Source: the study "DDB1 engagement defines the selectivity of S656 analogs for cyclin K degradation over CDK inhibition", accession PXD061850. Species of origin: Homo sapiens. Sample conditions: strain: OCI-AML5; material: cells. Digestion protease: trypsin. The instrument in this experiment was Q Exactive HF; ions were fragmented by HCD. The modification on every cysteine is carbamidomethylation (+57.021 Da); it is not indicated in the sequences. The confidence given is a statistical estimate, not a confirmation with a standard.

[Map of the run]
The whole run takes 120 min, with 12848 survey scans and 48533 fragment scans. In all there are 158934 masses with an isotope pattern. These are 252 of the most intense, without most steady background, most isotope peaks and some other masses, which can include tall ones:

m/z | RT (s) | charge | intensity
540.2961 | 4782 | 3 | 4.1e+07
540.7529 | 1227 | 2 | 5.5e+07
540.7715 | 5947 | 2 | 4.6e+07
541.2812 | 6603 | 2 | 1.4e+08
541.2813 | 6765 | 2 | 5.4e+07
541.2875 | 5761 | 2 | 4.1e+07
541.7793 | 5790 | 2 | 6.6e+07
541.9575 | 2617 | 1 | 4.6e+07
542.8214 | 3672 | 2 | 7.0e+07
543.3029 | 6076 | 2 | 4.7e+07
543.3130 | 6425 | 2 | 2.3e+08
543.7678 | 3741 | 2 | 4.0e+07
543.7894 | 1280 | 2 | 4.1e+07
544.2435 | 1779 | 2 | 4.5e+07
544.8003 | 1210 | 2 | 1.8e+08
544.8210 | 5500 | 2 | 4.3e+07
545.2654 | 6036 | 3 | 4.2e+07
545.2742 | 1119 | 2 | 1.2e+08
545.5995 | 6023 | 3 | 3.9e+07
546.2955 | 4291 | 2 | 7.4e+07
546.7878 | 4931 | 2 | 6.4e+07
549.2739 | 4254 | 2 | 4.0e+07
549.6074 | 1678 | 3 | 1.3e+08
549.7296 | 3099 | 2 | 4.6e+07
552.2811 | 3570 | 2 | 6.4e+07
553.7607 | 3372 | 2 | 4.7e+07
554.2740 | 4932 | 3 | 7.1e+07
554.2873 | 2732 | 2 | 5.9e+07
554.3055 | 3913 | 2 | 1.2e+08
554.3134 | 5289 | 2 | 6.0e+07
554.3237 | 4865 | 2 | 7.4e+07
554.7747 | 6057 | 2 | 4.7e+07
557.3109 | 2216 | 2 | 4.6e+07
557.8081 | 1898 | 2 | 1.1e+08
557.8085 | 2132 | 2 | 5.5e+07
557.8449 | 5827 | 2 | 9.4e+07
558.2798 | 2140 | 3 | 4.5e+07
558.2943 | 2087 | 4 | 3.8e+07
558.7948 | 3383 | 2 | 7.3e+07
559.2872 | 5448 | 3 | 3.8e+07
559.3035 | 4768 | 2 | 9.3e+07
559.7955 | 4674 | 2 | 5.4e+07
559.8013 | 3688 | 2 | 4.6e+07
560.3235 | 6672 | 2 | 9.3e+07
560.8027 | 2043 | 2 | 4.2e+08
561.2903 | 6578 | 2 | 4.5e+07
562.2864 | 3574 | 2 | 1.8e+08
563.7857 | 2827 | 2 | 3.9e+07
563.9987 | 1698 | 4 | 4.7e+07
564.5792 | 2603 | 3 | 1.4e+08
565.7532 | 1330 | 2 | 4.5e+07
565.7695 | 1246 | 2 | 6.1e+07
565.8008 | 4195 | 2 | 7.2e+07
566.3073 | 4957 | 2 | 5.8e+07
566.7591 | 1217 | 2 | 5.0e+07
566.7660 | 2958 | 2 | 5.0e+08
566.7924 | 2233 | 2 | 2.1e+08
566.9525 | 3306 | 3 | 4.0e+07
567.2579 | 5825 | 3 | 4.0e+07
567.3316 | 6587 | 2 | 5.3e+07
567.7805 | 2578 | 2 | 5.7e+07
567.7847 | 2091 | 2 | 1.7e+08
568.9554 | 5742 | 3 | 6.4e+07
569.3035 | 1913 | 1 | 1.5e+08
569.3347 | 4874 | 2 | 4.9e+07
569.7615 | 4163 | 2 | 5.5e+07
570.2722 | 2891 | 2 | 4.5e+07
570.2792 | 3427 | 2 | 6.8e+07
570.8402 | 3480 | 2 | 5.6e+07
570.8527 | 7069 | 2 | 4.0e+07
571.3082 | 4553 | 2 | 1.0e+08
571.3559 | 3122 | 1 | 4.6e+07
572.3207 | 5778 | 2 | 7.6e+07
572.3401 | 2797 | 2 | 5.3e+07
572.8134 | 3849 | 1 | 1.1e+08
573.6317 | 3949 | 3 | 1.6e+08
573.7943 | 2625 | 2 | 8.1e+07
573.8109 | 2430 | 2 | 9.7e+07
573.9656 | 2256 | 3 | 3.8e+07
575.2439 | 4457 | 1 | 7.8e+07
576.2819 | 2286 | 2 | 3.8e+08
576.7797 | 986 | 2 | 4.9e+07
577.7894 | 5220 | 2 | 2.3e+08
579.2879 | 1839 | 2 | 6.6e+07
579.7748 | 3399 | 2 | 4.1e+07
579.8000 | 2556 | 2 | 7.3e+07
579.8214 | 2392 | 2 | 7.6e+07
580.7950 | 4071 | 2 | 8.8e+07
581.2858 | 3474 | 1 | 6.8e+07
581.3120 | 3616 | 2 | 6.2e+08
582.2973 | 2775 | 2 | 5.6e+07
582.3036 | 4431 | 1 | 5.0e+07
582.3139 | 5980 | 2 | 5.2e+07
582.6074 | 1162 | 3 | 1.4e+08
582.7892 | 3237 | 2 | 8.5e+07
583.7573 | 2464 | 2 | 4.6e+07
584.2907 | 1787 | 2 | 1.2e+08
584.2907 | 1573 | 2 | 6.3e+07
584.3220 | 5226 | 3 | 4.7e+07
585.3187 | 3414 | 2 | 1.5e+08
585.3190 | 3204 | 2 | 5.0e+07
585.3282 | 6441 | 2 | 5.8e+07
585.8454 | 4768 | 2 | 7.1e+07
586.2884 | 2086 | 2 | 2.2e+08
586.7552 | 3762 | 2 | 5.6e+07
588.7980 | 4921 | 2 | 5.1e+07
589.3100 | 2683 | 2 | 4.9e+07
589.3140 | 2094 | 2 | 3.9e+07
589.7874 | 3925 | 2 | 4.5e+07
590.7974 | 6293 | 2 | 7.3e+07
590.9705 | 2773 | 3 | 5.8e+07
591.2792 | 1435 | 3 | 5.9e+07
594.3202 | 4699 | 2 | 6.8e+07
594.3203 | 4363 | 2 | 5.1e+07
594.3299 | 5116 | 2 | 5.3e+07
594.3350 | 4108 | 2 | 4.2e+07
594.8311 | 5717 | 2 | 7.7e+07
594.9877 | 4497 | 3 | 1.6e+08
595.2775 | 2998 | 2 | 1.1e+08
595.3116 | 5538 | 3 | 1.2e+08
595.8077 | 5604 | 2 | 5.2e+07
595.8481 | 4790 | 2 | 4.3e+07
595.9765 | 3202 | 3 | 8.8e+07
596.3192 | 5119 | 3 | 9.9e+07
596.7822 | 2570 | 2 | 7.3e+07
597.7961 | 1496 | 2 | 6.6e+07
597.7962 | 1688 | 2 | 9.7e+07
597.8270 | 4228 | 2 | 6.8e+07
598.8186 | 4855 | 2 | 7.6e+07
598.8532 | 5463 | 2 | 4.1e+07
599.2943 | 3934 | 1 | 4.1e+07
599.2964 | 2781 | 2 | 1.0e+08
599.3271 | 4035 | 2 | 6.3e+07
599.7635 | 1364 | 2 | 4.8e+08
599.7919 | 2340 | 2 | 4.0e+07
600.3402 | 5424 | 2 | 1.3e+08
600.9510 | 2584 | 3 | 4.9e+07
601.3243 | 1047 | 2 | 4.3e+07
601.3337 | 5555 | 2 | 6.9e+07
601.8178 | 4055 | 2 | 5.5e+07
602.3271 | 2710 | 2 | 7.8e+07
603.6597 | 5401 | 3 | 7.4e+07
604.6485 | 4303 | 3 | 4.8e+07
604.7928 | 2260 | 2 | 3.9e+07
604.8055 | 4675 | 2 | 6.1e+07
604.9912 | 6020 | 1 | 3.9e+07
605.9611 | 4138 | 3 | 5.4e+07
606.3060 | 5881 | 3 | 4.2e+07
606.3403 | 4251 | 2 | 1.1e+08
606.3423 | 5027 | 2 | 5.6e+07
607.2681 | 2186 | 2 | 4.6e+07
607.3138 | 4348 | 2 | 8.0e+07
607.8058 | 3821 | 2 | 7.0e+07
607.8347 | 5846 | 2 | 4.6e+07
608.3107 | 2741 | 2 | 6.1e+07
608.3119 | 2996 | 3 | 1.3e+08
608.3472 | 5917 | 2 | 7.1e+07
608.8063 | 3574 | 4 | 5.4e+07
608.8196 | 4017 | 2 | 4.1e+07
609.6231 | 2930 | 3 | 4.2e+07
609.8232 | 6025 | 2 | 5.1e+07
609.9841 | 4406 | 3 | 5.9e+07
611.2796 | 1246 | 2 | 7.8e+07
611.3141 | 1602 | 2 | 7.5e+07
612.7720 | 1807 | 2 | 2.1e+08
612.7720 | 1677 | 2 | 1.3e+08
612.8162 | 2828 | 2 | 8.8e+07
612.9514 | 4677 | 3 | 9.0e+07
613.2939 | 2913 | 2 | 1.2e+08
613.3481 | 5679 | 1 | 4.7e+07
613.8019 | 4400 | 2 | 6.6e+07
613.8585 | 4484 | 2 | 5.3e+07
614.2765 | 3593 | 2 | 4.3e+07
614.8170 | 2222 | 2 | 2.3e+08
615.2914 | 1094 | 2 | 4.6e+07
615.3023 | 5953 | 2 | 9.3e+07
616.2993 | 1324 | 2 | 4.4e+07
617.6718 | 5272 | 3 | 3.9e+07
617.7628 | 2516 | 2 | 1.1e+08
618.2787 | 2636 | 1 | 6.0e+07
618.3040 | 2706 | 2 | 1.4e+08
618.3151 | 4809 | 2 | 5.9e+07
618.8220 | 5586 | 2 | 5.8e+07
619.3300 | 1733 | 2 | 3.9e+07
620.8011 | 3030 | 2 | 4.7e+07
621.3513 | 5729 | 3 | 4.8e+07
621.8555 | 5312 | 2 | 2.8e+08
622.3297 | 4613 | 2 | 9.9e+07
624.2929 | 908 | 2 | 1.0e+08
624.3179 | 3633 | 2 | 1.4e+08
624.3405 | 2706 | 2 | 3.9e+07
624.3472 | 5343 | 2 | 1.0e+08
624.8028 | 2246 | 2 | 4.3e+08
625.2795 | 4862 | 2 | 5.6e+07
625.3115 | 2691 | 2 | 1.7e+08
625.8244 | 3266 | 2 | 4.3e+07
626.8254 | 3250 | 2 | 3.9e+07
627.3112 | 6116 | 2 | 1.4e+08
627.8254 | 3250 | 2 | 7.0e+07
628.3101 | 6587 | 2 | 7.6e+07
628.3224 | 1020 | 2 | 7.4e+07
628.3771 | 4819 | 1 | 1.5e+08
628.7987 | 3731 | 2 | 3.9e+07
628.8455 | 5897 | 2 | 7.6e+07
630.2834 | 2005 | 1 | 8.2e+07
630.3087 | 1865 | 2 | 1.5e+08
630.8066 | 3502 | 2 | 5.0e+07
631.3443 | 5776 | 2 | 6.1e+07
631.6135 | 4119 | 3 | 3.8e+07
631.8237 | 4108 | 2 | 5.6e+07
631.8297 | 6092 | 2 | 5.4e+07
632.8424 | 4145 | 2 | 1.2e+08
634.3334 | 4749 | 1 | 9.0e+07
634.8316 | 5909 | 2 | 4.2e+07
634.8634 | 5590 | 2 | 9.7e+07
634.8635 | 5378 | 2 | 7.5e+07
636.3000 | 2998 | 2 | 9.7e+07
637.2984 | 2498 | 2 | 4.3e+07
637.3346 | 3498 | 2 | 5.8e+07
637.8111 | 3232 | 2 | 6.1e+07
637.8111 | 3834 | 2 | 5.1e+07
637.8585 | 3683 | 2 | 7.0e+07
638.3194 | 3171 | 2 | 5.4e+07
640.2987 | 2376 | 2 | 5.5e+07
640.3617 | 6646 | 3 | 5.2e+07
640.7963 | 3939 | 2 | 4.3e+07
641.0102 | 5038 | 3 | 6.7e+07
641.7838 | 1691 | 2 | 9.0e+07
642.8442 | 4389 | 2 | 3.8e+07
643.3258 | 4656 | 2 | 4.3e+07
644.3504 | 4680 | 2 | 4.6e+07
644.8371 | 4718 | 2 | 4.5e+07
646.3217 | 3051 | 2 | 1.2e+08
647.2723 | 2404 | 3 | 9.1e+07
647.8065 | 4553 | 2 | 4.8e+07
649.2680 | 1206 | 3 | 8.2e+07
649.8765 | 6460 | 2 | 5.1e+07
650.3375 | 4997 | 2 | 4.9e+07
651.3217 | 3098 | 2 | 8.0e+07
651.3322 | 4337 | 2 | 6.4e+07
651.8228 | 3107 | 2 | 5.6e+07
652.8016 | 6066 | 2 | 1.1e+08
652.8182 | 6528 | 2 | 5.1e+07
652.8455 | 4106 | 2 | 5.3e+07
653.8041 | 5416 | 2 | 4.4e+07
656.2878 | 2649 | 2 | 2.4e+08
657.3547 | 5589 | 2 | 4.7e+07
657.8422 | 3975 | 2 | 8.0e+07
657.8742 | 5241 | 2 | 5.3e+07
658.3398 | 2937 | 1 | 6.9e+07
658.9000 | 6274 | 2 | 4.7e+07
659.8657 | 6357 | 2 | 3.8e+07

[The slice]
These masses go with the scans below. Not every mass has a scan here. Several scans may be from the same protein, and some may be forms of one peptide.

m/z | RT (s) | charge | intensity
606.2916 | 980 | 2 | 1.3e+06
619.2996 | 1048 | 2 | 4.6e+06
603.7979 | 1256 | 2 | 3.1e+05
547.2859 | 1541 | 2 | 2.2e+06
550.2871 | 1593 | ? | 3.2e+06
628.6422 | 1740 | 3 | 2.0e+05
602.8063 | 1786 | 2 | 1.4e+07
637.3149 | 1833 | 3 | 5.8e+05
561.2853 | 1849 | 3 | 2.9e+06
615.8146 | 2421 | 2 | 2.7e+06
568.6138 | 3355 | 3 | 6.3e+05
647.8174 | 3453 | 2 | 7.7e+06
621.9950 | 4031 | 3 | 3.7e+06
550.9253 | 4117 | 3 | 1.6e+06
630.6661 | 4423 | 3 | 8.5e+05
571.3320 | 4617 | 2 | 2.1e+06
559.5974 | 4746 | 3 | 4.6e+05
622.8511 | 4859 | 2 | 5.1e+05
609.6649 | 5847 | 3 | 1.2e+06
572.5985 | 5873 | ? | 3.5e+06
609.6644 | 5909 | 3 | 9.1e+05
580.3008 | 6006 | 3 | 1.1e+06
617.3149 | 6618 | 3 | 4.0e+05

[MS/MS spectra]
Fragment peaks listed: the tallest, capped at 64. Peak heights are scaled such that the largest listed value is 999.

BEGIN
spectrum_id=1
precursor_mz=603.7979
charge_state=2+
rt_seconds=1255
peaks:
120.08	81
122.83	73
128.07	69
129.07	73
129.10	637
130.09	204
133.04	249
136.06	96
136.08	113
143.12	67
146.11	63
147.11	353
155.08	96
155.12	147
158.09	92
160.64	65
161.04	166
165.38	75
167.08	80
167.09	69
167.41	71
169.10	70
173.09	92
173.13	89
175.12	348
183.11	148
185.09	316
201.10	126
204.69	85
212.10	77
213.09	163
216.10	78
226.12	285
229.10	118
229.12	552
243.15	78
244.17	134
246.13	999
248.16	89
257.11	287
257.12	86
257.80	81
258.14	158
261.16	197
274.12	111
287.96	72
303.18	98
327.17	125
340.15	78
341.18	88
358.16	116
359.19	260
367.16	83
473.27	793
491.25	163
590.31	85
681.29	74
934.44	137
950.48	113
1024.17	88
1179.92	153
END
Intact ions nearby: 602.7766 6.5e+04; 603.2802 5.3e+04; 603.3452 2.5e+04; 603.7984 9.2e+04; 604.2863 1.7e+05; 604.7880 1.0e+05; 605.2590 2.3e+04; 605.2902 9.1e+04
Peak labels: 147.11 = y1 +K | 261.16 = y2 +N | 491.25 = y4 +TE | 590.31 = y5 +V | 950.48 = y9 | 128.07 = b1 +(+26)-T | 257.11 = b2 +E | 358.16 = b3 +T | 129.10 = y1-H2O | 130.09 = y1-NH3 | 243.15 = y2-H2O | 340.15 = b3-H2O | 229.12 = a2 | 359.19 = internal ASTV
Candidate peptides: {"(+26)-TETASTVTENK": 0.85}

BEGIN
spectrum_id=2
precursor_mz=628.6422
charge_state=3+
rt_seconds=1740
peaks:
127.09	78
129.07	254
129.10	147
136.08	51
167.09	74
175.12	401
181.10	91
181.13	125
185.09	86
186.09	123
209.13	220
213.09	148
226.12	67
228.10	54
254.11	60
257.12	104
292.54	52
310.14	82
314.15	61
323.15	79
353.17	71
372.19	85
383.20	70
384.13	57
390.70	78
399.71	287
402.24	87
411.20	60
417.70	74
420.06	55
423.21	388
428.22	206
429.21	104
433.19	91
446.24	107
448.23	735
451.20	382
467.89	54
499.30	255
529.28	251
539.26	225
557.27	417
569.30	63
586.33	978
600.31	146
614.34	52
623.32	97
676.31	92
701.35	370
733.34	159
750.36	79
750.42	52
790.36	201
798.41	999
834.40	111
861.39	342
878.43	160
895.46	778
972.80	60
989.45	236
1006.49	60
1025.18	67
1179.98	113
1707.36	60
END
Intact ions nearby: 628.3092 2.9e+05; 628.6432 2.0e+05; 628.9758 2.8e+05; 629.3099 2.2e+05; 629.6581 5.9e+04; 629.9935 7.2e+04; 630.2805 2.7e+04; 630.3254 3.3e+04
Peak labels: 175.12 = y1 +R | 402.24 = y4 +AGV | 499.30 = y5 +P | 586.33 = y6 +S | 701.35 = y7 +D | 798.41 = y8 +P | 399.71 = y8^2 | 895.46 = y9 +P | 448.23 = y9^2 | 878.43 = y20^2 | 129.07 = b2 +GA | 186.09 = b3 +G | 257.12 = b4 +A | 314.15 = b5 +G | 451.20 = b6 +H | 676.31 = b9 +PGA | 733.34 = b10 +G | 790.36 = b11 +G | 861.39 = b12 +A | 989.45 = b13 +Q | 569.30 = y6-NH3 | 390.70 = y8-H2O^2 | 1006.49 = y10-NH3 | 433.19 = b6-H2O | 423.21 = a6 | 185.09 = internal SP | 213.09 = internal PD | 226.12 = internal QP | 310.14 = internal PPD | 323.15 = internal GAGH | 411.20 = internal PGAGGA
Candidate peptides: {"GAGAGHPGAGGAQPPDSPAGVR": 0.99}

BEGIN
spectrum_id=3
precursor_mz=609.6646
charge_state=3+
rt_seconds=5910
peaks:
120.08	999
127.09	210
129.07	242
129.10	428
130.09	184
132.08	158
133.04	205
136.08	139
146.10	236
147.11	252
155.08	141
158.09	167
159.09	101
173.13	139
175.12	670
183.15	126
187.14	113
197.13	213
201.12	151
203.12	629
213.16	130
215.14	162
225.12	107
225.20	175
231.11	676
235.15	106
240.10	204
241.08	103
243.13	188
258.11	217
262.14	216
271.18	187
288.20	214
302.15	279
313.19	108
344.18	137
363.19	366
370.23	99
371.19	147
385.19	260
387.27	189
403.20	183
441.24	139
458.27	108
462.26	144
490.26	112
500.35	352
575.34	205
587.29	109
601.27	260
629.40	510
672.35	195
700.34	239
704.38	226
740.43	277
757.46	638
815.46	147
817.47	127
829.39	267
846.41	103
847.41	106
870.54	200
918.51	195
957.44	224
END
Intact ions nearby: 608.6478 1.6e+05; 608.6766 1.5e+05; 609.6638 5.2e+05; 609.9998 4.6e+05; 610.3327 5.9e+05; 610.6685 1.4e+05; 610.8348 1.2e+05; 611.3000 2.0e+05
Peak labels: 175.12 = y1 +R | 288.20 = y2 +L | 387.27 = y3 +V | 500.35 = y4 +L | 629.40 = y5 +E | 757.46 = y6 +Q | 870.54 = y7 +I | 313.19 = b3 +(+26)-KGT | 441.24 = b4 +Q | 601.27 = b5 +C | 700.34 = b6 +V | 829.39 = b7 +E | 957.44 = b8 +Q | 158.09 = y1-NH3 | 271.18 = y2-NH3 | 740.43 = y6-NH3 | 370.23 = y6-H2O^2 | 672.35 = a6 | 371.19 = internal EQI | 133.04 = imm C(cam)
Candidate peptides: {"(+26)-KGTQCVEQIQELVLR": 0.40}

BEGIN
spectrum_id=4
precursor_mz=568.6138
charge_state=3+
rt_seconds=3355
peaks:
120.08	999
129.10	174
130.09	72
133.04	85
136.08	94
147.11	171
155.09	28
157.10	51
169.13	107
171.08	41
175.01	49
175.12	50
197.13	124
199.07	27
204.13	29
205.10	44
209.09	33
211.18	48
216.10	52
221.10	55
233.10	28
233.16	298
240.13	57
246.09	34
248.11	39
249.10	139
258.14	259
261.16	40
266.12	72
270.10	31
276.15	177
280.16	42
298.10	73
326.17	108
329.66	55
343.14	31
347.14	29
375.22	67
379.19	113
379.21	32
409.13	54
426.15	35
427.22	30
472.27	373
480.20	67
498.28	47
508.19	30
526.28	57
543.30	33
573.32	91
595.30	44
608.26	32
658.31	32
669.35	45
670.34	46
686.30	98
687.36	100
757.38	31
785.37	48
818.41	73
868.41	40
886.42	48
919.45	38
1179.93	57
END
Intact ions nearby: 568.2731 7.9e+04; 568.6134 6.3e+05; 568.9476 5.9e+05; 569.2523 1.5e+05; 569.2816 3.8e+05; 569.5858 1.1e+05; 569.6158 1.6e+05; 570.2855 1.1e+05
Peak labels: 147.11 = y1 +K | 204.13 = y2 +G | 480.20 = y4 +EM(ox) | 608.26 = y6 +GA | 818.41 = y8 +LP | 658.31 = b6 | 329.66 = b6^2 | 757.38 = b7 +V | 379.19 = b7^2 | 886.42 = b8 +E | 129.10 = y1-H2O | 130.09 = y1-NH3 | 868.41 = b8-H2O | 199.07 = a2 | 120.08 = imm F
Candidate peptides: {"(pyro)-QDVGKFVELPGAEM(ox)GK": 0.90}

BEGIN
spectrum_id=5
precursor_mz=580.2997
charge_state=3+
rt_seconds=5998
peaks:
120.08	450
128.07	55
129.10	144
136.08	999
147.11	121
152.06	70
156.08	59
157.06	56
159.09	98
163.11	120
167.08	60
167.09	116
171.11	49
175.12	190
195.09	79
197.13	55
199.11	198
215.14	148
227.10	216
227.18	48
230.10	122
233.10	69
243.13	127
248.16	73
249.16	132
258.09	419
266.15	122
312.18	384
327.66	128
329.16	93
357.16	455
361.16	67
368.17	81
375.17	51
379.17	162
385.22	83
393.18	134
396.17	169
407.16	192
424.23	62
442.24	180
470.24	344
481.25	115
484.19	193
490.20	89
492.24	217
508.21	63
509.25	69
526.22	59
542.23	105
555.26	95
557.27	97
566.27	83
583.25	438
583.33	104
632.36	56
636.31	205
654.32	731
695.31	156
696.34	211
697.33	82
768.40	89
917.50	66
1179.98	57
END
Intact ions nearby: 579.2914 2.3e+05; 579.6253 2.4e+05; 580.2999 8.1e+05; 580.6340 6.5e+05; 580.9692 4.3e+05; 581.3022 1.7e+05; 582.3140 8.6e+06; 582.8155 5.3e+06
Peak labels: 147.11 = y1 +K | 248.16 = y2 +T | 385.22 = y3 +H | 442.24 = y4 +G | 557.27 = y5 +D | 654.32 = y6 +P | 327.66 = y6^2 | 227.10 = b2 +(+26)-EA | 484.19 = b4 +PC | 583.25 = b5 +V | 696.34 = b6 +L | 129.10 = y1-H2O | 424.23 = y4-H2O | 636.31 = y6-H2O | 128.07 = a1 | 199.11 = a2 | 555.26 = a5 | 357.16 = internal PCV | 407.16 = internal PDGH | 470.24 = internal PCVL | 508.21 = internal PDGHT | 583.33 = internal PCVLI | 136.08 = imm Y
Candidate peptides: {"(+26)-EAPCVLIYIPDGHTK": 0.90}

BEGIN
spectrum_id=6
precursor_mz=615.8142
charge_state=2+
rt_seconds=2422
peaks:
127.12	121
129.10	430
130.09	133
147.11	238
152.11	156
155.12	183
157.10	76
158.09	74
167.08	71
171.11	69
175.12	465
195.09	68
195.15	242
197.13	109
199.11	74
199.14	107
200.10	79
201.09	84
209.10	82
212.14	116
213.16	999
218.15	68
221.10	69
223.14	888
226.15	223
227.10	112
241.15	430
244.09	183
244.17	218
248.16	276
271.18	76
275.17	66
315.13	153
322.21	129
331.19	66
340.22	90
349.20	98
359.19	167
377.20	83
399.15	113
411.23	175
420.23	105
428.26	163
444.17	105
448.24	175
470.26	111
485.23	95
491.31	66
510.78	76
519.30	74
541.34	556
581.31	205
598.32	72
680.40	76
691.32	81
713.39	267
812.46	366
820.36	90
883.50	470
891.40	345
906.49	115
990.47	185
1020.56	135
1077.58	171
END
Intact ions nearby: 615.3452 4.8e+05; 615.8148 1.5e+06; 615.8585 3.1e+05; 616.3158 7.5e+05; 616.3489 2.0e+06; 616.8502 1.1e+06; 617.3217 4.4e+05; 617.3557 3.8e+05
Peak labels: 147.11 = y1 +K | 248.16 = y2 +T | 377.20 = y3 +E | 448.24 = y4 +A | 691.32 = y6 +NE | 820.36 = y7 +E | 891.40 = y8 +A | 990.47 = y9 +V | 241.15 = b2 +(+26)-LT | 340.22 = b3 +V | 129.10 = y1-H2O | 130.09 = y1-NH3 | 359.19 = y3-H2O | 223.14 = b2-H2O | 322.21 = b3-H2O | 213.16 = a2 | 315.13 = internal AEN | 444.17 = internal AENE
Candidate peptides: {"(+26)-LTVAENEAETK": 0.85}

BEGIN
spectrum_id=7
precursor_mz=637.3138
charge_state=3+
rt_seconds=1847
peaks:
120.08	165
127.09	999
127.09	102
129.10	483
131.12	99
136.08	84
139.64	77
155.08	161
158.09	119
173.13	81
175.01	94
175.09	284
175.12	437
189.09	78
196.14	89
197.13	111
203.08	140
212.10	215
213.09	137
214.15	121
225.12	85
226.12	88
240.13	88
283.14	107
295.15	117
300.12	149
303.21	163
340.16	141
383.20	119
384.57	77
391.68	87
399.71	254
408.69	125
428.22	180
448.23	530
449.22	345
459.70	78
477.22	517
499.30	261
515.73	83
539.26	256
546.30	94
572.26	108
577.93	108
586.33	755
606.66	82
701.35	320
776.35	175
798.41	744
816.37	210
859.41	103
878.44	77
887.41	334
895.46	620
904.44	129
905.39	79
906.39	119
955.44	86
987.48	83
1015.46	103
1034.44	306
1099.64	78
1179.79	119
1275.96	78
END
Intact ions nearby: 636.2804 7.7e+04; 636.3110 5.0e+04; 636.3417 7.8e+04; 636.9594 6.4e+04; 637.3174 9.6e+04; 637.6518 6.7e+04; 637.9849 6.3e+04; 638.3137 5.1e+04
Compared with scan 2, this peptide measures about 26.01 Da heavier. The peaks in common include scan 2's y1, y5, y6, y7, y8, y8^2, y9 and y9^2. Moved by the same mass: that scan's b2 to 155.08, b3 to 212.10, b4 to 283.14, b5 to 340.16, b6 to 477.22.
Peak labels: 175.12 = y1 +R | 499.30 = y5 | 586.33 = y6 +S | 701.35 = y7 +D | 798.41 = y8 +P | 399.71 = y8^2 | 895.46 = y9 +P | 448.23 = y9^2 | 155.08 = b2 +(+26)-GA | 212.10 = b3 +G | 283.14 = b4 +A | 340.16 = b5 +G | 477.22 = b6 +H | 816.37 = b11 | 408.69 = b11^2 | 887.41 = b12 +A | 1015.46 = b13 +Q | 158.09 = y1-NH3 | 127.09 = a2 | 449.22 = a6 | 859.41 = a12 | 213.09 = internal PD | 226.12 = internal QP | 300.12 = internal PDS
Candidate peptides: {"(+26)-GAGAGHPGAGGAQPPDSPAGVR": 0.90}

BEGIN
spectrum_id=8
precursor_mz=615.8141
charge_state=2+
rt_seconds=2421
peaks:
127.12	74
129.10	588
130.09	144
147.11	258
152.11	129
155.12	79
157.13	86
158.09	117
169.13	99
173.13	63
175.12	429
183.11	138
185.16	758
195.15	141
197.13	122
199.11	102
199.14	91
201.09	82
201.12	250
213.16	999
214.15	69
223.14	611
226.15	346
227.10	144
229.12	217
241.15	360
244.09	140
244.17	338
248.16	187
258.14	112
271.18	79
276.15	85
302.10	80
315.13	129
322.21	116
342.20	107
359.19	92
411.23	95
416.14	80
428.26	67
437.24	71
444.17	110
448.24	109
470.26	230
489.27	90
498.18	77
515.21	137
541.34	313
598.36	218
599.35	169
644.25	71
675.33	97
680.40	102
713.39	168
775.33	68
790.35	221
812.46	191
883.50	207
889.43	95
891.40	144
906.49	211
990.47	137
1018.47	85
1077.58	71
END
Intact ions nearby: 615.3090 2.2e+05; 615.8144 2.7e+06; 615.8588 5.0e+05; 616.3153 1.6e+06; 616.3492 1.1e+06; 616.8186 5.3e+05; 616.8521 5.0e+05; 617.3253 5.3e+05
Same precursor as scan 6 and at about the same time. Recurring here: that scan's b2, y1, y2, y4, y8 and y9.
Peak labels: 147.11 = y1 +K | 248.16 = y2 +T | 448.24 = y4 +AE | 891.40 = y8 | 990.47 = y9 +V | 241.15 = b2 +(+26)-LT | 129.10 = y1-H2O | 130.09 = y1-NH3 | 359.19 = y3-H2O | 223.14 = b2-H2O | 322.21 = b3-H2O | 213.16 = a2 | 315.13 = internal AEN | 444.17 = internal AENE
Candidate peptides: {"(+26)-LTVAENEAETK": 0.85}

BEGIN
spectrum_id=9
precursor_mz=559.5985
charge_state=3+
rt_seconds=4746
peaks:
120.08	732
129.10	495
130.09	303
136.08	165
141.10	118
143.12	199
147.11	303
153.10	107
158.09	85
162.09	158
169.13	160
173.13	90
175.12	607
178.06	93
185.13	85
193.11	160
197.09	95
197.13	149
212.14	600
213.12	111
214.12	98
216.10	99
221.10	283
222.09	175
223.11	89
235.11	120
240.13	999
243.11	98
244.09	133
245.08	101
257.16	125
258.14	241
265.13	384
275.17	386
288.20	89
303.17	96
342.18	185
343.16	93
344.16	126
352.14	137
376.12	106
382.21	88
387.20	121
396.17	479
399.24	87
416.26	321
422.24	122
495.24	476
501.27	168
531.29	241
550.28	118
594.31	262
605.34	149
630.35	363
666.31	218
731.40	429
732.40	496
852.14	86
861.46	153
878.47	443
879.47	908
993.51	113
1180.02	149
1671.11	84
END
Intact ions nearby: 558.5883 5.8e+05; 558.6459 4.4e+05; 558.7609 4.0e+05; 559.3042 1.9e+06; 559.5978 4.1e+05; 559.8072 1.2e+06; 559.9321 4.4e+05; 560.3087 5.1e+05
Peak labels: 147.11 = y1 +K | 422.24 = y3 +FQ | 666.31 = y5 +ED | 265.13 = b2 +(+26)-TH | 396.17 = b3 +M | 495.24 = b4 +V | 594.31 = b5 +V | 129.10 = y1-H2O | 130.09 = y1-NH3 | 257.16 = y2-H2O | 258.14 = y2-NH3 | 376.12 = internal MED | 120.08 = imm F
Candidate peptides: {"(+26)-THMVVANTMEDFQK": 0.90}

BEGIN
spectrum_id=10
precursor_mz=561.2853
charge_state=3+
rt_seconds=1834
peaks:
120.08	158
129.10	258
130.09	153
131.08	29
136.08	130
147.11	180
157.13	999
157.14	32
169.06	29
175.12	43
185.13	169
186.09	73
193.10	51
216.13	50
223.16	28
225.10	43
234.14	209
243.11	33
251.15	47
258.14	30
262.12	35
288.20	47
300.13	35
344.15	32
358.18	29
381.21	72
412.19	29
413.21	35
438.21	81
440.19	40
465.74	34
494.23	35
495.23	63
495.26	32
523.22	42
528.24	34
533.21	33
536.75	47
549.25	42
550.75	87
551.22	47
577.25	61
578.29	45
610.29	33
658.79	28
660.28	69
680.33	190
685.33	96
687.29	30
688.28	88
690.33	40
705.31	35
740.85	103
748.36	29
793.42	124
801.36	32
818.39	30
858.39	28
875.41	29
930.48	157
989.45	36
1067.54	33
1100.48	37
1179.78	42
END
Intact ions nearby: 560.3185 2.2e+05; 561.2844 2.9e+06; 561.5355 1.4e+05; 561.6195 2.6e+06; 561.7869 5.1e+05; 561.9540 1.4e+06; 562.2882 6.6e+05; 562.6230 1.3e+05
Peak labels: 147.11 = y1 +K | 234.14 = y2 +S | 381.21 = y3 +F | 495.26 = y4 +N | 680.33 = y6 +GQ | 793.42 = y7 +L | 930.48 = y8 +H | 465.74 = y8^2 | 1067.54 = y9 +H | 685.33 = y13^2 | 185.13 = b2 +AI | 129.10 = y1-H2O | 130.09 = y1-NH3 | 216.13 = y2-H2O | 740.85 = y14-NH3^2 | 157.13 = a2 | 186.09 = internal QG | 223.16 = internal HL-CO | 225.10 = internal SH | 243.11 = internal QN | 251.15 = internal HL | 262.12 = internal NF | 300.13 = internal GQN | 413.21 = internal LGQN | 120.08 = imm F
Candidate peptides: {"AIQGGTSHHLGQNFSK": 0.99}

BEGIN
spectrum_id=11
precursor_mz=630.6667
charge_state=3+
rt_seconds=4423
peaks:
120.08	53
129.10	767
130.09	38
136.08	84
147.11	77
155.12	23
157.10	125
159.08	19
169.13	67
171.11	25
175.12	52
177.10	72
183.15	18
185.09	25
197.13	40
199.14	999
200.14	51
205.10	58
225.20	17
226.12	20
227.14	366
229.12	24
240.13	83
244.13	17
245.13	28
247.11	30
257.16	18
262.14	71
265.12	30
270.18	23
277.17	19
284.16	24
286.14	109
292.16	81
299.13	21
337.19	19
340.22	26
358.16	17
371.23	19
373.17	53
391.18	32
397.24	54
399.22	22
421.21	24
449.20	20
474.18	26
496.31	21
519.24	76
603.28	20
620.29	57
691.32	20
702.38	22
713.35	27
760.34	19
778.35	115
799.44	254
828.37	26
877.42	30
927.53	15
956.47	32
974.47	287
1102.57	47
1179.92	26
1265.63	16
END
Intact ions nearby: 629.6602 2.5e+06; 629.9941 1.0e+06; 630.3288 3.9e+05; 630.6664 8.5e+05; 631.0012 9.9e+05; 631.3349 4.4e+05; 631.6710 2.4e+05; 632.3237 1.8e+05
Peak labels: 147.11 = y1 +K | 262.14 = y2 +D | 391.18 = y3 +E | 519.24 = y5 +GA | 620.29 = y6 +T | 691.32 = y7 +A | 778.35 = y8 +S | 877.42 = y9 +V | 974.47 = y10 +P | 1102.57 = y11 +K | 1265.63 = y12 +Y | 227.14 = b2 +(+26)-SL | 340.22 = b3 +I | 397.24 = b4 +G | 496.31 = b5 +V | 129.10 = y1-H2O | 130.09 = y1-NH3 | 244.13 = y2-H2O | 373.17 = y3-H2O | 760.34 = y8-H2O | 956.47 = y10-H2O | 199.14 = a2 | 157.10 = internal GV | 159.08 = internal SA | 169.13 = internal PV-CO | 171.11 = internal IG | 197.13 = internal PV | 229.12 = internal VE | 270.18 = internal IGV | 284.16 = internal PVS | 286.14 = internal GVE | 292.16 = internal YK | 399.22 = internal IGVE | 421.21 = internal EYK | 449.20 = internal GVEY | 136.08 = imm Y
Candidate peptides: {"(+26)-SLIGVEYKPVSATGAEDK": 0.85}

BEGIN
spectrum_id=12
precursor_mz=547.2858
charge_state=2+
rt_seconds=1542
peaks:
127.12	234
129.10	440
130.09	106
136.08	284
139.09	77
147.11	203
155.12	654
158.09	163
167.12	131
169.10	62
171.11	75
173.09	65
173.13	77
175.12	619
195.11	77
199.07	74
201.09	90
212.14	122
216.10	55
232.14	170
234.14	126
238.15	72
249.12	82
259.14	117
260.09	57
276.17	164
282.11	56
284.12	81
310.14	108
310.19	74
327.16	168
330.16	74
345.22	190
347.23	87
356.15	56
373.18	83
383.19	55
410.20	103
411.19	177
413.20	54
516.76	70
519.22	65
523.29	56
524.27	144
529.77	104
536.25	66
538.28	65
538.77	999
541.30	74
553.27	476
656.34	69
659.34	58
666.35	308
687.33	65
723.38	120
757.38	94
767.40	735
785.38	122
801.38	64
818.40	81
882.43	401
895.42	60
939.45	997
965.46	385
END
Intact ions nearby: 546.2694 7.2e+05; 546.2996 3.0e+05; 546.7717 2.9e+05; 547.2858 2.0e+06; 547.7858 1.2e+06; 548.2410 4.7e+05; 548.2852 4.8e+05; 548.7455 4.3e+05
Peak labels: 175.12 = y1 +R | 276.17 = y2 +T | 553.27 = y4 +YN | 666.35 = y5 +I | 767.40 = y6 +T | 882.43 = y7 +D | 939.45 = y8 +G | 155.12 = b1 +(+26)-K | 212.14 = b2 +G | 327.16 = b3 +D | 541.30 = b5 +TI | 818.40 = b7 +YN | 158.09 = y1-NH3 | 259.14 = y2-NH3 | 373.18 = y3-NH3 | 536.25 = y4-NH3 | 195.11 = b2-NH3 | 310.14 = b3-NH3 | 410.20 = b4-H2O | 411.19 = b4-NH3 | 523.29 = b5-H2O | 524.27 = b5-NH3 | 687.33 = b6-NH3 | 801.38 = b7-NH3 | 127.12 = a1 | 538.28 = parent-H2O^2 | 538.77 = parent-NH3^2 | 216.10 = internal NT | 330.16 = internal DTI | 136.08 = imm Y
Candidate peptides: {"(+26)-KGDTIYNTR": 0.90}

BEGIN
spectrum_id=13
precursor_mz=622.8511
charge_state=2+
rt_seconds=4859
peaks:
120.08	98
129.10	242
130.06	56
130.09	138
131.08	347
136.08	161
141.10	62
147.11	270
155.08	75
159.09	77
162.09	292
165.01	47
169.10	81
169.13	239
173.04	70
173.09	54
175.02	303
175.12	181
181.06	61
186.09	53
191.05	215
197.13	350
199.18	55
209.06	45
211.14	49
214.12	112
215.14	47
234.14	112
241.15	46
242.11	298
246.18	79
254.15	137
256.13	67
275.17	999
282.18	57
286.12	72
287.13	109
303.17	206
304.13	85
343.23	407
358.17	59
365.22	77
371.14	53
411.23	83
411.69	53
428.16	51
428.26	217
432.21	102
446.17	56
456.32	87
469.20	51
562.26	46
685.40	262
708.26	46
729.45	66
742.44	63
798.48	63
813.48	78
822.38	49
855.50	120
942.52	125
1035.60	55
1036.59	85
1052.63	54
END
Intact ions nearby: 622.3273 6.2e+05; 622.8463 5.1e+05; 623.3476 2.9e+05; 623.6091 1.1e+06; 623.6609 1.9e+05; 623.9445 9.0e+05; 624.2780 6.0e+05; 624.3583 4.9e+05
Peak labels: 147.11 = y1 +K | 246.18 = y2 +V | 343.23 = y3 +P | 456.32 = y4 +L | 742.44 = y7 +TGQ | 813.48 = y8 +A | 942.52 = y9 +E | 303.17 = b2 +(+26)-YL | 432.21 = b3 +E | 129.10 = y1-H2O | 130.09 = y1-NH3 | 162.09 = a1 | 275.17 = a2 | 287.13 = internal TGQ | 358.17 = internal ATGQ | 136.08 = imm Y
Candidate peptides: {"(+26)-YLEATGQLPVK": 0.85}

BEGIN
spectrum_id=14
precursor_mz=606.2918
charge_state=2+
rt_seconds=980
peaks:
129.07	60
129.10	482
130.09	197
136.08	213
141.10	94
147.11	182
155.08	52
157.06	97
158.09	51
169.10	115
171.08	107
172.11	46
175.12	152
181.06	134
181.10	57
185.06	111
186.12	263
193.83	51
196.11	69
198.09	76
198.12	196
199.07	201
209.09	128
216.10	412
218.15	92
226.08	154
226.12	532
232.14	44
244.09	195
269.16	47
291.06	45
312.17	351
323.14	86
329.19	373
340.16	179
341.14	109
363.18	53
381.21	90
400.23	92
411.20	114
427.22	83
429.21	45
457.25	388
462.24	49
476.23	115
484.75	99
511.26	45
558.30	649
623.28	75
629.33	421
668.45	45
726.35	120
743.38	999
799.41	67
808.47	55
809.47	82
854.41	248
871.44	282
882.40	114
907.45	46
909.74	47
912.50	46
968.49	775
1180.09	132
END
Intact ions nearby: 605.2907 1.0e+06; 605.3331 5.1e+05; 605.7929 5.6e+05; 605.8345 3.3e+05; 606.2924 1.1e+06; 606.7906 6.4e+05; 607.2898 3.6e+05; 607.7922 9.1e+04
Peak labels: 175.12 = y1 +R | 232.14 = y2 +G | 329.19 = y3 +P | 400.23 = y4 +A | 457.25 = y5 +G | 558.30 = y6 +T | 629.33 = y7 +A | 743.38 = y8 +N | 871.44 = y9 +Q | 968.49 = y10 +P | 484.75 = y10^2 | 244.09 = b2 +NE | 341.14 = b3 +P | 158.09 = y1-NH3 | 312.17 = y3-NH3 | 726.35 = y8-NH3 | 854.41 = y9-NH3 | 427.22 = y9-H2O^2 | 476.23 = y10-NH3^2 | 226.08 = b2-H2O | 323.14 = b3-H2O | 216.10 = a2 | 129.07 = internal GA | 141.10 = internal AP-CO | 155.08 = internal PG | 169.10 = internal AP | 198.12 = internal PQ-CO | 226.12 = internal PQ | 340.16 = internal PQN | 411.20 = internal PQNA
Candidate peptides: {"NEPQNATGAPGR": 0.99}

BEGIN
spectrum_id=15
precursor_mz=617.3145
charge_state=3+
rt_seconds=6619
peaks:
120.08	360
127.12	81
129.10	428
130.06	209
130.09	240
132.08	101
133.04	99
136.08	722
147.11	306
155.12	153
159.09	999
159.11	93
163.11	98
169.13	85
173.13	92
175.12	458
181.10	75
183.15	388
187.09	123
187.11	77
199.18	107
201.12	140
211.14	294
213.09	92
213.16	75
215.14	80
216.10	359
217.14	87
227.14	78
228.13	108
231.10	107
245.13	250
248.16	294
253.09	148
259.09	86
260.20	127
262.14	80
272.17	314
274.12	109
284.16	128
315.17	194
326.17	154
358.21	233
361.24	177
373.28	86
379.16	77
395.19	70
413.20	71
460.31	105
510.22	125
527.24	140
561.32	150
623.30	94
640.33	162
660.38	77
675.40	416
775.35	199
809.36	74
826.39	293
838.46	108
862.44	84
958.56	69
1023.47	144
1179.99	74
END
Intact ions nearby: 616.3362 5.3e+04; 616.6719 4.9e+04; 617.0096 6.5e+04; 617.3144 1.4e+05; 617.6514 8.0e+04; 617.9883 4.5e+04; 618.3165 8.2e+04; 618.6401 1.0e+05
Peak labels: 147.11 = y1 +K | 248.16 = y2 +T | 361.24 = y3 +I | 460.31 = y4 +V | 675.40 = y6 +SQ | 838.46 = y7 +Y | 155.12 = b1 +(+26)-K | 284.16 = b2 +E | 413.20 = b3 +E | 527.24 = b4 +N | 640.33 = b5 +L | 826.39 = b7 +AD | 129.10 = y1-H2O | 130.09 = y1-NH3 | 395.19 = b3-H2O | 510.22 = b4-NH3 | 623.30 = b5-NH3 | 809.36 = b7-NH3 | 127.12 = a1 | 213.16 = internal VI | 215.14 = internal IT | 216.10 = internal SQ | 228.13 = internal NL | 231.10 = internal EE-CO | 259.09 = internal EE | 315.17 = internal SQV | 379.16 = internal YSQ | 136.08 = imm Y | 159.09 = imm W
Candidate peptides: {"(+26)-KEENLADWYSQVITK": 0.85}

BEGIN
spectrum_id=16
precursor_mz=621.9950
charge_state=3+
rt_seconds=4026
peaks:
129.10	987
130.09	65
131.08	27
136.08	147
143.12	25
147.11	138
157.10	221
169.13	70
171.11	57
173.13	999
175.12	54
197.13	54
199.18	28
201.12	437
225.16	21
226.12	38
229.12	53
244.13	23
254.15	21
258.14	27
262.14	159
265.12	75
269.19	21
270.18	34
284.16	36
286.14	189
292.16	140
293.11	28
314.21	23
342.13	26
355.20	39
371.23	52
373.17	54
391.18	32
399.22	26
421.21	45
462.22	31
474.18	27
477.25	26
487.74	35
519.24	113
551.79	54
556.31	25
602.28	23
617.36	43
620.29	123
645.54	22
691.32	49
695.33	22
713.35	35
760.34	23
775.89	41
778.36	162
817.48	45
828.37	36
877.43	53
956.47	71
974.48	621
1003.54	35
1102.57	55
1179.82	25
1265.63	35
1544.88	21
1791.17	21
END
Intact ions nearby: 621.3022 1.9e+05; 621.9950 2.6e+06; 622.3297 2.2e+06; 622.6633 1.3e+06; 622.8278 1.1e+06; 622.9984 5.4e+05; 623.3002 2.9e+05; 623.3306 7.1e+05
Relative to scan 11, the neutral mass is about 26.02 Da lighter. Shared peaks include that scan's y5, y6, y7, y8, y9, y10, y11 and y12. Shifted by that mass: scan 11's b2 to 201.12, b3 to 314.21, b4 to 371.23.
Peak labels: 147.11 = y1 +K | 262.14 = y2 +D | 391.18 = y3 +E | 462.22 = y4 +A | 519.24 = y5 +G | 620.29 = y6 +T | 691.32 = y7 +A | 778.36 = y8 +S | 877.43 = y9 +V | 974.48 = y10 +P | 487.74 = y10^2 | 1102.57 = y11 +K | 551.79 = y11^2 | 1265.63 = y12 +Y | 775.89 = y15^2 +GVE | 201.12 = b2 +SL | 314.21 = b3 +I | 371.23 = b4 +G | 129.10 = y1-H2O | 130.09 = y1-NH3 | 244.13 = y2-H2O | 373.17 = y3-H2O | 602.28 = y6-H2O | 760.34 = y8-H2O | 956.47 = y10-H2O | 173.13 = a2 | 143.12 = internal IG-CO | 157.10 = internal GV | 169.13 = internal PV-CO | 171.11 = internal IG | 197.13 = internal PV | 229.12 = internal VE | 258.14 = internal VSA | 265.12 = internal EY-CO | 270.18 = internal IGV | 284.16 = internal PVS | 286.14 = internal GVE | 292.16 = internal YK | 293.11 = internal EY | 355.20 = internal PVSA | 399.22 = internal IGVE | 421.21 = internal EYK | 136.08 = imm Y
Candidate peptides: {"SLIGVEYKPVSATGAEDK": 0.99}

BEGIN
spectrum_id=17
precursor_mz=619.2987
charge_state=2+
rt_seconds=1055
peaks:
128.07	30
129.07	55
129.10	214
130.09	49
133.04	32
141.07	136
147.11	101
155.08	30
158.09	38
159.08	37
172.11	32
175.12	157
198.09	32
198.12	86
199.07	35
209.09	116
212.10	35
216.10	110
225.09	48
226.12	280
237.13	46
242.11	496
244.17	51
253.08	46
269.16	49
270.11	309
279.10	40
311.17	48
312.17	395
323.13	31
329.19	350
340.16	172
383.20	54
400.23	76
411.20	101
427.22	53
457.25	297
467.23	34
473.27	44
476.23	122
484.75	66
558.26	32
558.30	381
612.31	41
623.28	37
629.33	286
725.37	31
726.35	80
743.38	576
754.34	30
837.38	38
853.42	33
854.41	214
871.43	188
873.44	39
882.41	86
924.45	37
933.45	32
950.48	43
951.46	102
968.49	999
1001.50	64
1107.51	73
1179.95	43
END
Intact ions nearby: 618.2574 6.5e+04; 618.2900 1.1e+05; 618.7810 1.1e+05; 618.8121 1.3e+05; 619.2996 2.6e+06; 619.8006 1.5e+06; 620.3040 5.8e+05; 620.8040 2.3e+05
Compared with scan 14, this peptide measures about 26.01 Da heavier. Shared peaks include scan 14's y4, y5, y6, y7, y8, y9, y10 and y10^2. Shifted by that mass: scan 14's b2 to 270.11.
Peak labels: 175.12 = y1 +R | 329.19 = y3 +PG | 400.23 = y4 +A | 457.25 = y5 +G | 558.30 = y6 +T | 629.33 = y7 +A | 743.38 = y8 +N | 871.43 = y9 +Q | 968.49 = y10 +P | 484.75 = y10^2 | 141.07 = b1 +(+26)-N | 270.11 = b2 +E | 158.09 = y1-NH3 | 312.17 = y3-NH3 | 383.20 = y4-NH3 | 612.31 = y7-NH3 | 725.37 = y8-H2O | 726.35 = y8-NH3 | 853.42 = y9-H2O | 854.41 = y9-NH3 | 427.22 = y9-H2O^2 | 950.48 = y10-H2O | 951.46 = y10-NH3 | 476.23 = y10-NH3^2 | 253.08 = b2-NH3 | 242.11 = a2 | 129.07 = internal GA | 155.08 = internal PG | 159.08 = internal TG | 198.12 = internal PQ-CO | 226.12 = internal PQ | 340.16 = internal PQN | 411.20 = internal PQNA
Candidate peptides: {"(+26)-NEPQNATGAPGR": 0.85}

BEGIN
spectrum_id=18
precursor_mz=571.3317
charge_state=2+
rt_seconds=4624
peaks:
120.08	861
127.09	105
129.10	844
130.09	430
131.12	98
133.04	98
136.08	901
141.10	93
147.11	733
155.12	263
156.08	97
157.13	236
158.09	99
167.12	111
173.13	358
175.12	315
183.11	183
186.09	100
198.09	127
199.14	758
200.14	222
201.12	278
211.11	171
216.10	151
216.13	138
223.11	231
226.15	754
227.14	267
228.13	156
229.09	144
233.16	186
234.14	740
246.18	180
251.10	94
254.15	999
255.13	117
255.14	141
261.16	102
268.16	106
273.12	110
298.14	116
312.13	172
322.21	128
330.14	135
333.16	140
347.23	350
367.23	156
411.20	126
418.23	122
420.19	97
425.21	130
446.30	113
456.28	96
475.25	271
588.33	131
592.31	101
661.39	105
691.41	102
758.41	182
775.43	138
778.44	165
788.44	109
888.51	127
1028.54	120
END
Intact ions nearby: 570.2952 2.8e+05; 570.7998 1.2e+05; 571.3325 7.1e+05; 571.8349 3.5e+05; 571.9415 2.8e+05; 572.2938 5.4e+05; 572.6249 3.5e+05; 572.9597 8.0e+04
Peak labels: 147.11 = y1 +K | 234.14 = y2 +S | 347.23 = y3 +L | 446.30 = y4 +V | 661.39 = y6 +NT | 775.43 = y7 +N | 888.51 = y8 +L | 254.15 = b2 +(+26)-LN | 367.23 = b3 +L | 129.10 = y1-H2O | 130.09 = y1-NH3 | 216.13 = y2-H2O | 226.15 = a2 | 312.13 = internal NNT-H2O | 330.14 = internal NNT
Candidate peptides: {"(+26)-LNLNNTVLSK": 0.90}

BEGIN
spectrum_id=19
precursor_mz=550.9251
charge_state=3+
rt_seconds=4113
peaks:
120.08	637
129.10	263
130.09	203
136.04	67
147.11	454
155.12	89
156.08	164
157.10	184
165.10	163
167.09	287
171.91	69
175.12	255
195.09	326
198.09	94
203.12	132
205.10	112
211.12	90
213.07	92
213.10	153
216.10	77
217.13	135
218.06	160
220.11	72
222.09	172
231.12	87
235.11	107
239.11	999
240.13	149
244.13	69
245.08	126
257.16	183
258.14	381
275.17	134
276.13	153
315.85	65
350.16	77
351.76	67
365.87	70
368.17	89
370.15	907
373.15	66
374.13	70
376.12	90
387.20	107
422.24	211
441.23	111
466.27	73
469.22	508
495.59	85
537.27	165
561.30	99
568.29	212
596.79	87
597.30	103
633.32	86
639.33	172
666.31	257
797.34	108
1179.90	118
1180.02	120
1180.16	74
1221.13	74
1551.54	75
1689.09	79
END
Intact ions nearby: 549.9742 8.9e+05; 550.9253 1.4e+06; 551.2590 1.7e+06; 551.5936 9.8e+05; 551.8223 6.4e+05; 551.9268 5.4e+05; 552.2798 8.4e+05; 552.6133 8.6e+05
Against scan 9, this peptide measures about 26.02 Da lighter. Recurring here: scan 9's y1, y3 and y5. Shifted by that mass: scan 9's b2 to 239.11, b3 to 370.15, b4 to 469.22, b5 to 568.29.
Peak labels: 147.11 = y1 +K | 275.17 = y2 +Q | 422.24 = y3 +F | 537.27 = y4 +D | 666.31 = y5 +E | 797.34 = y6 +M | 239.11 = b2 +TH | 370.15 = b3 +M | 469.22 = b4 +V | 568.29 = b5 +V | 639.33 = b6 +A | 129.10 = y1-H2O | 130.09 = y1-NH3 | 257.16 = y2-H2O | 258.14 = y2-NH3 | 211.12 = a2 | 441.23 = a4 | 198.09 = internal NT-H2O | 203.12 = internal MV-CO | 216.10 = internal NT | 231.12 = internal MV | 245.08 = internal ED | 276.13 = internal FQ | 368.17 = internal HMV | 376.12 = internal MED | 120.08 = imm F
Candidate peptides: {"THMVVANTMEDFQK": 0.99}

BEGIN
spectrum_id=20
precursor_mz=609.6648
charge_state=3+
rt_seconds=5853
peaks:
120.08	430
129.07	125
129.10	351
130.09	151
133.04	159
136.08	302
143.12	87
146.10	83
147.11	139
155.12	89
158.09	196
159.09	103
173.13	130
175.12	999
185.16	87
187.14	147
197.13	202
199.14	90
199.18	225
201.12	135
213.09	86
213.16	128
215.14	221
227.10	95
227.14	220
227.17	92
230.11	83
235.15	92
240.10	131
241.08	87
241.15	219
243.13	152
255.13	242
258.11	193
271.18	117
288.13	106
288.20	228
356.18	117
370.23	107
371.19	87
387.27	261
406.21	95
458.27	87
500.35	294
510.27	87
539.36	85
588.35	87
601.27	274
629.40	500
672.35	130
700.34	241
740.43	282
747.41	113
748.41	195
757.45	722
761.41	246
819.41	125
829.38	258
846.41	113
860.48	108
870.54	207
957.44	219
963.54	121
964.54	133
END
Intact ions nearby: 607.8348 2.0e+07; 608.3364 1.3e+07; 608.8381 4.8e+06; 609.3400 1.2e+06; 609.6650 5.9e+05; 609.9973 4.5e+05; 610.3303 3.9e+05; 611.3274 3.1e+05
Peak labels: 175.12 = y1 +R | 288.20 = y2 +L | 387.27 = y3 +V | 500.35 = y4 +L | 629.40 = y5 +E | 757.45 = y6 +Q | 870.54 = y7 +I | 155.12 = b1 +(+26)-K | 601.27 = b5 | 700.34 = b6 +V | 829.38 = b7 +E | 957.44 = b8 +Q | 158.09 = y1-NH3 | 271.18 = y2-NH3 | 740.43 = y6-NH3 | 370.23 = y6-H2O^2 | 672.35 = a6 | 185.16 = internal LV-CO | 213.16 = internal LV | 215.14 = internal EL-CO | 230.11 = internal TQ | 240.10 = internal EQ-H2O | 243.13 = internal EL | 258.11 = internal EQ | 371.19 = internal EQI | 133.04 = imm C(cam)
Candidate peptides: {"(+26)-KGTQCVEQIQELVLR": 0.70}

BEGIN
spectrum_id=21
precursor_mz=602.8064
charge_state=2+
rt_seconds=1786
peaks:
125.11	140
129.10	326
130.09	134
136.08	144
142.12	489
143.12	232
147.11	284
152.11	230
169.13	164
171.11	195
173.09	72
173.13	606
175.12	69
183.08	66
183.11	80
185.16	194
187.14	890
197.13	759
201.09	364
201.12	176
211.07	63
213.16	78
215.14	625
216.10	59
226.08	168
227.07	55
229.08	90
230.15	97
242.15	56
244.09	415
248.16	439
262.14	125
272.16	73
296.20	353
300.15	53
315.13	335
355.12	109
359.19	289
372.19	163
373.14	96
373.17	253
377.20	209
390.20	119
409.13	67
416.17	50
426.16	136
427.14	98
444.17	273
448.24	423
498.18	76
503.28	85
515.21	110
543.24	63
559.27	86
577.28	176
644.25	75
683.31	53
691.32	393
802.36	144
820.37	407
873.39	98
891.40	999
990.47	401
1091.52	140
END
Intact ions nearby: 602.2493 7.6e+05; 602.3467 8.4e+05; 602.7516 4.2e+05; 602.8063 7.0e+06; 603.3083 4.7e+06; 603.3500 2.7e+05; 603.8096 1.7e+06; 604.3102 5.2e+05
Against scan 8, this peptide measures about 26.02 Da lighter. Shared peaks include that scan's y1, y2, y4, y8 and y9. Shifted by that mass: scan 8's b2 to 215.14.
Peak labels: 147.11 = y1 +K | 248.16 = y2 +T | 377.20 = y3 +E | 448.24 = y4 +A | 577.28 = y5 +E | 691.32 = y6 +N | 820.37 = y7 +E | 891.40 = y8 +A | 990.47 = y9 +V | 1091.52 = y10 +T | 215.14 = b2 +LT | 129.10 = y1-H2O | 130.09 = y1-NH3 | 230.15 = y2-H2O | 359.19 = y3-H2O | 559.27 = y5-H2O | 802.36 = y7-H2O | 873.39 = y8-H2O | 197.13 = b2-H2O | 296.20 = b3-H2O | 187.14 = a2 | 143.12 = internal VA-CO | 171.11 = internal VA | 173.09 = internal AE-CO | 173.13 = internal TV-CO | 183.08 = internal AE-H2O | 183.11 = internal TV-H2O | 201.09 = internal AE | 201.12 = internal TV | 216.10 = internal EN-CO | 226.08 = internal EN-H2O | 244.09 = internal EN | 272.16 = internal TVA | 300.15 = internal VAE | 315.13 = internal AEN | 355.12 = internal ENE-H2O | 373.14 = internal ENE | 444.17 = internal AENE
Candidate peptides: {"LTVAENEAETK": 0.99}

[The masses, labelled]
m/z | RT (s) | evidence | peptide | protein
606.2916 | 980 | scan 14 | NEPQNATGAPGR | RAB5C
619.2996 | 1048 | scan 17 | (+26)-NEPQNATGAPGR | RAB5C
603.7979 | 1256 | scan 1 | (+26)-TETASTVTENK | SIRPA
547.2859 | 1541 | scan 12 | (+26)-KGDTIYNTR | GFM1
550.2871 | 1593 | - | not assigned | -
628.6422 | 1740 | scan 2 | GAGAGHPGAGGAQPPDSPAGVR | SNTB1
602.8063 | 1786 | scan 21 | LTVAENEAETK | EPRS1
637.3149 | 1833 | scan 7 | (+26)-GAGAGHPGAGGAQPPDSPAGVR | SNTB1
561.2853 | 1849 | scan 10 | AIQGGTSHHLGQNFSK | EPRS1
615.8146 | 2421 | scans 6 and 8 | (+26)-LTVAENEAETK | EPRS1
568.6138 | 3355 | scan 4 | (pyro)-QDVGKFVELPGAEM(ox)GK | EPRS1
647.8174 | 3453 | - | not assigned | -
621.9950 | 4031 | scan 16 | SLIGVEYKPVSATGAEDK | EPRS1
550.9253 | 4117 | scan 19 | THMVVANTMEDFQK | EPRS1
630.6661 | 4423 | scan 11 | (+26)-SLIGVEYKPVSATGAEDK | EPRS1
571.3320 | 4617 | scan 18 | (+26)-LNLNNTVLSK | EPRS1
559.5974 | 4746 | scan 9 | (+26)-THMVVANTMEDFQK | EPRS1
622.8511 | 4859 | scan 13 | (+26)-YLEATGQLPVK | GFM1
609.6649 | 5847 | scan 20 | (+26)-KGTQCVEQIQELVLR (uncertain) | BCCIP, if the peptide is right
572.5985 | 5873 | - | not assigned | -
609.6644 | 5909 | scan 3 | (+26)-KGTQCVEQIQELVLR (only a guess) | BCCIP, if the peptide is right
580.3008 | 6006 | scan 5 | (+26)-EAPCVLIYIPDGHTK | EPRS1
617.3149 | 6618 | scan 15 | (+26)-KEENLADWYSQVITK | EPRS1

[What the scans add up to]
- Scans 4, 5, 6, 8, 9, 10, 11, 15, 16, 18, 19 and 21: 8 peptides of Bifunctional glutamate/proline--tRNA ligase (EPRS1, P07814). These scans cover residues 182-197, 426-435, 694-708, 944-961, 1020-1034, 1235-1250, 1390-1400 and 1422-1435 of its 1512 residues.
- Scans 12 and 13: 2 peptides of Elongation factor G, mitochondrial (GFM1, Q96RP9). These scans cover residues 380-388 and 735-745 of its 751 residues.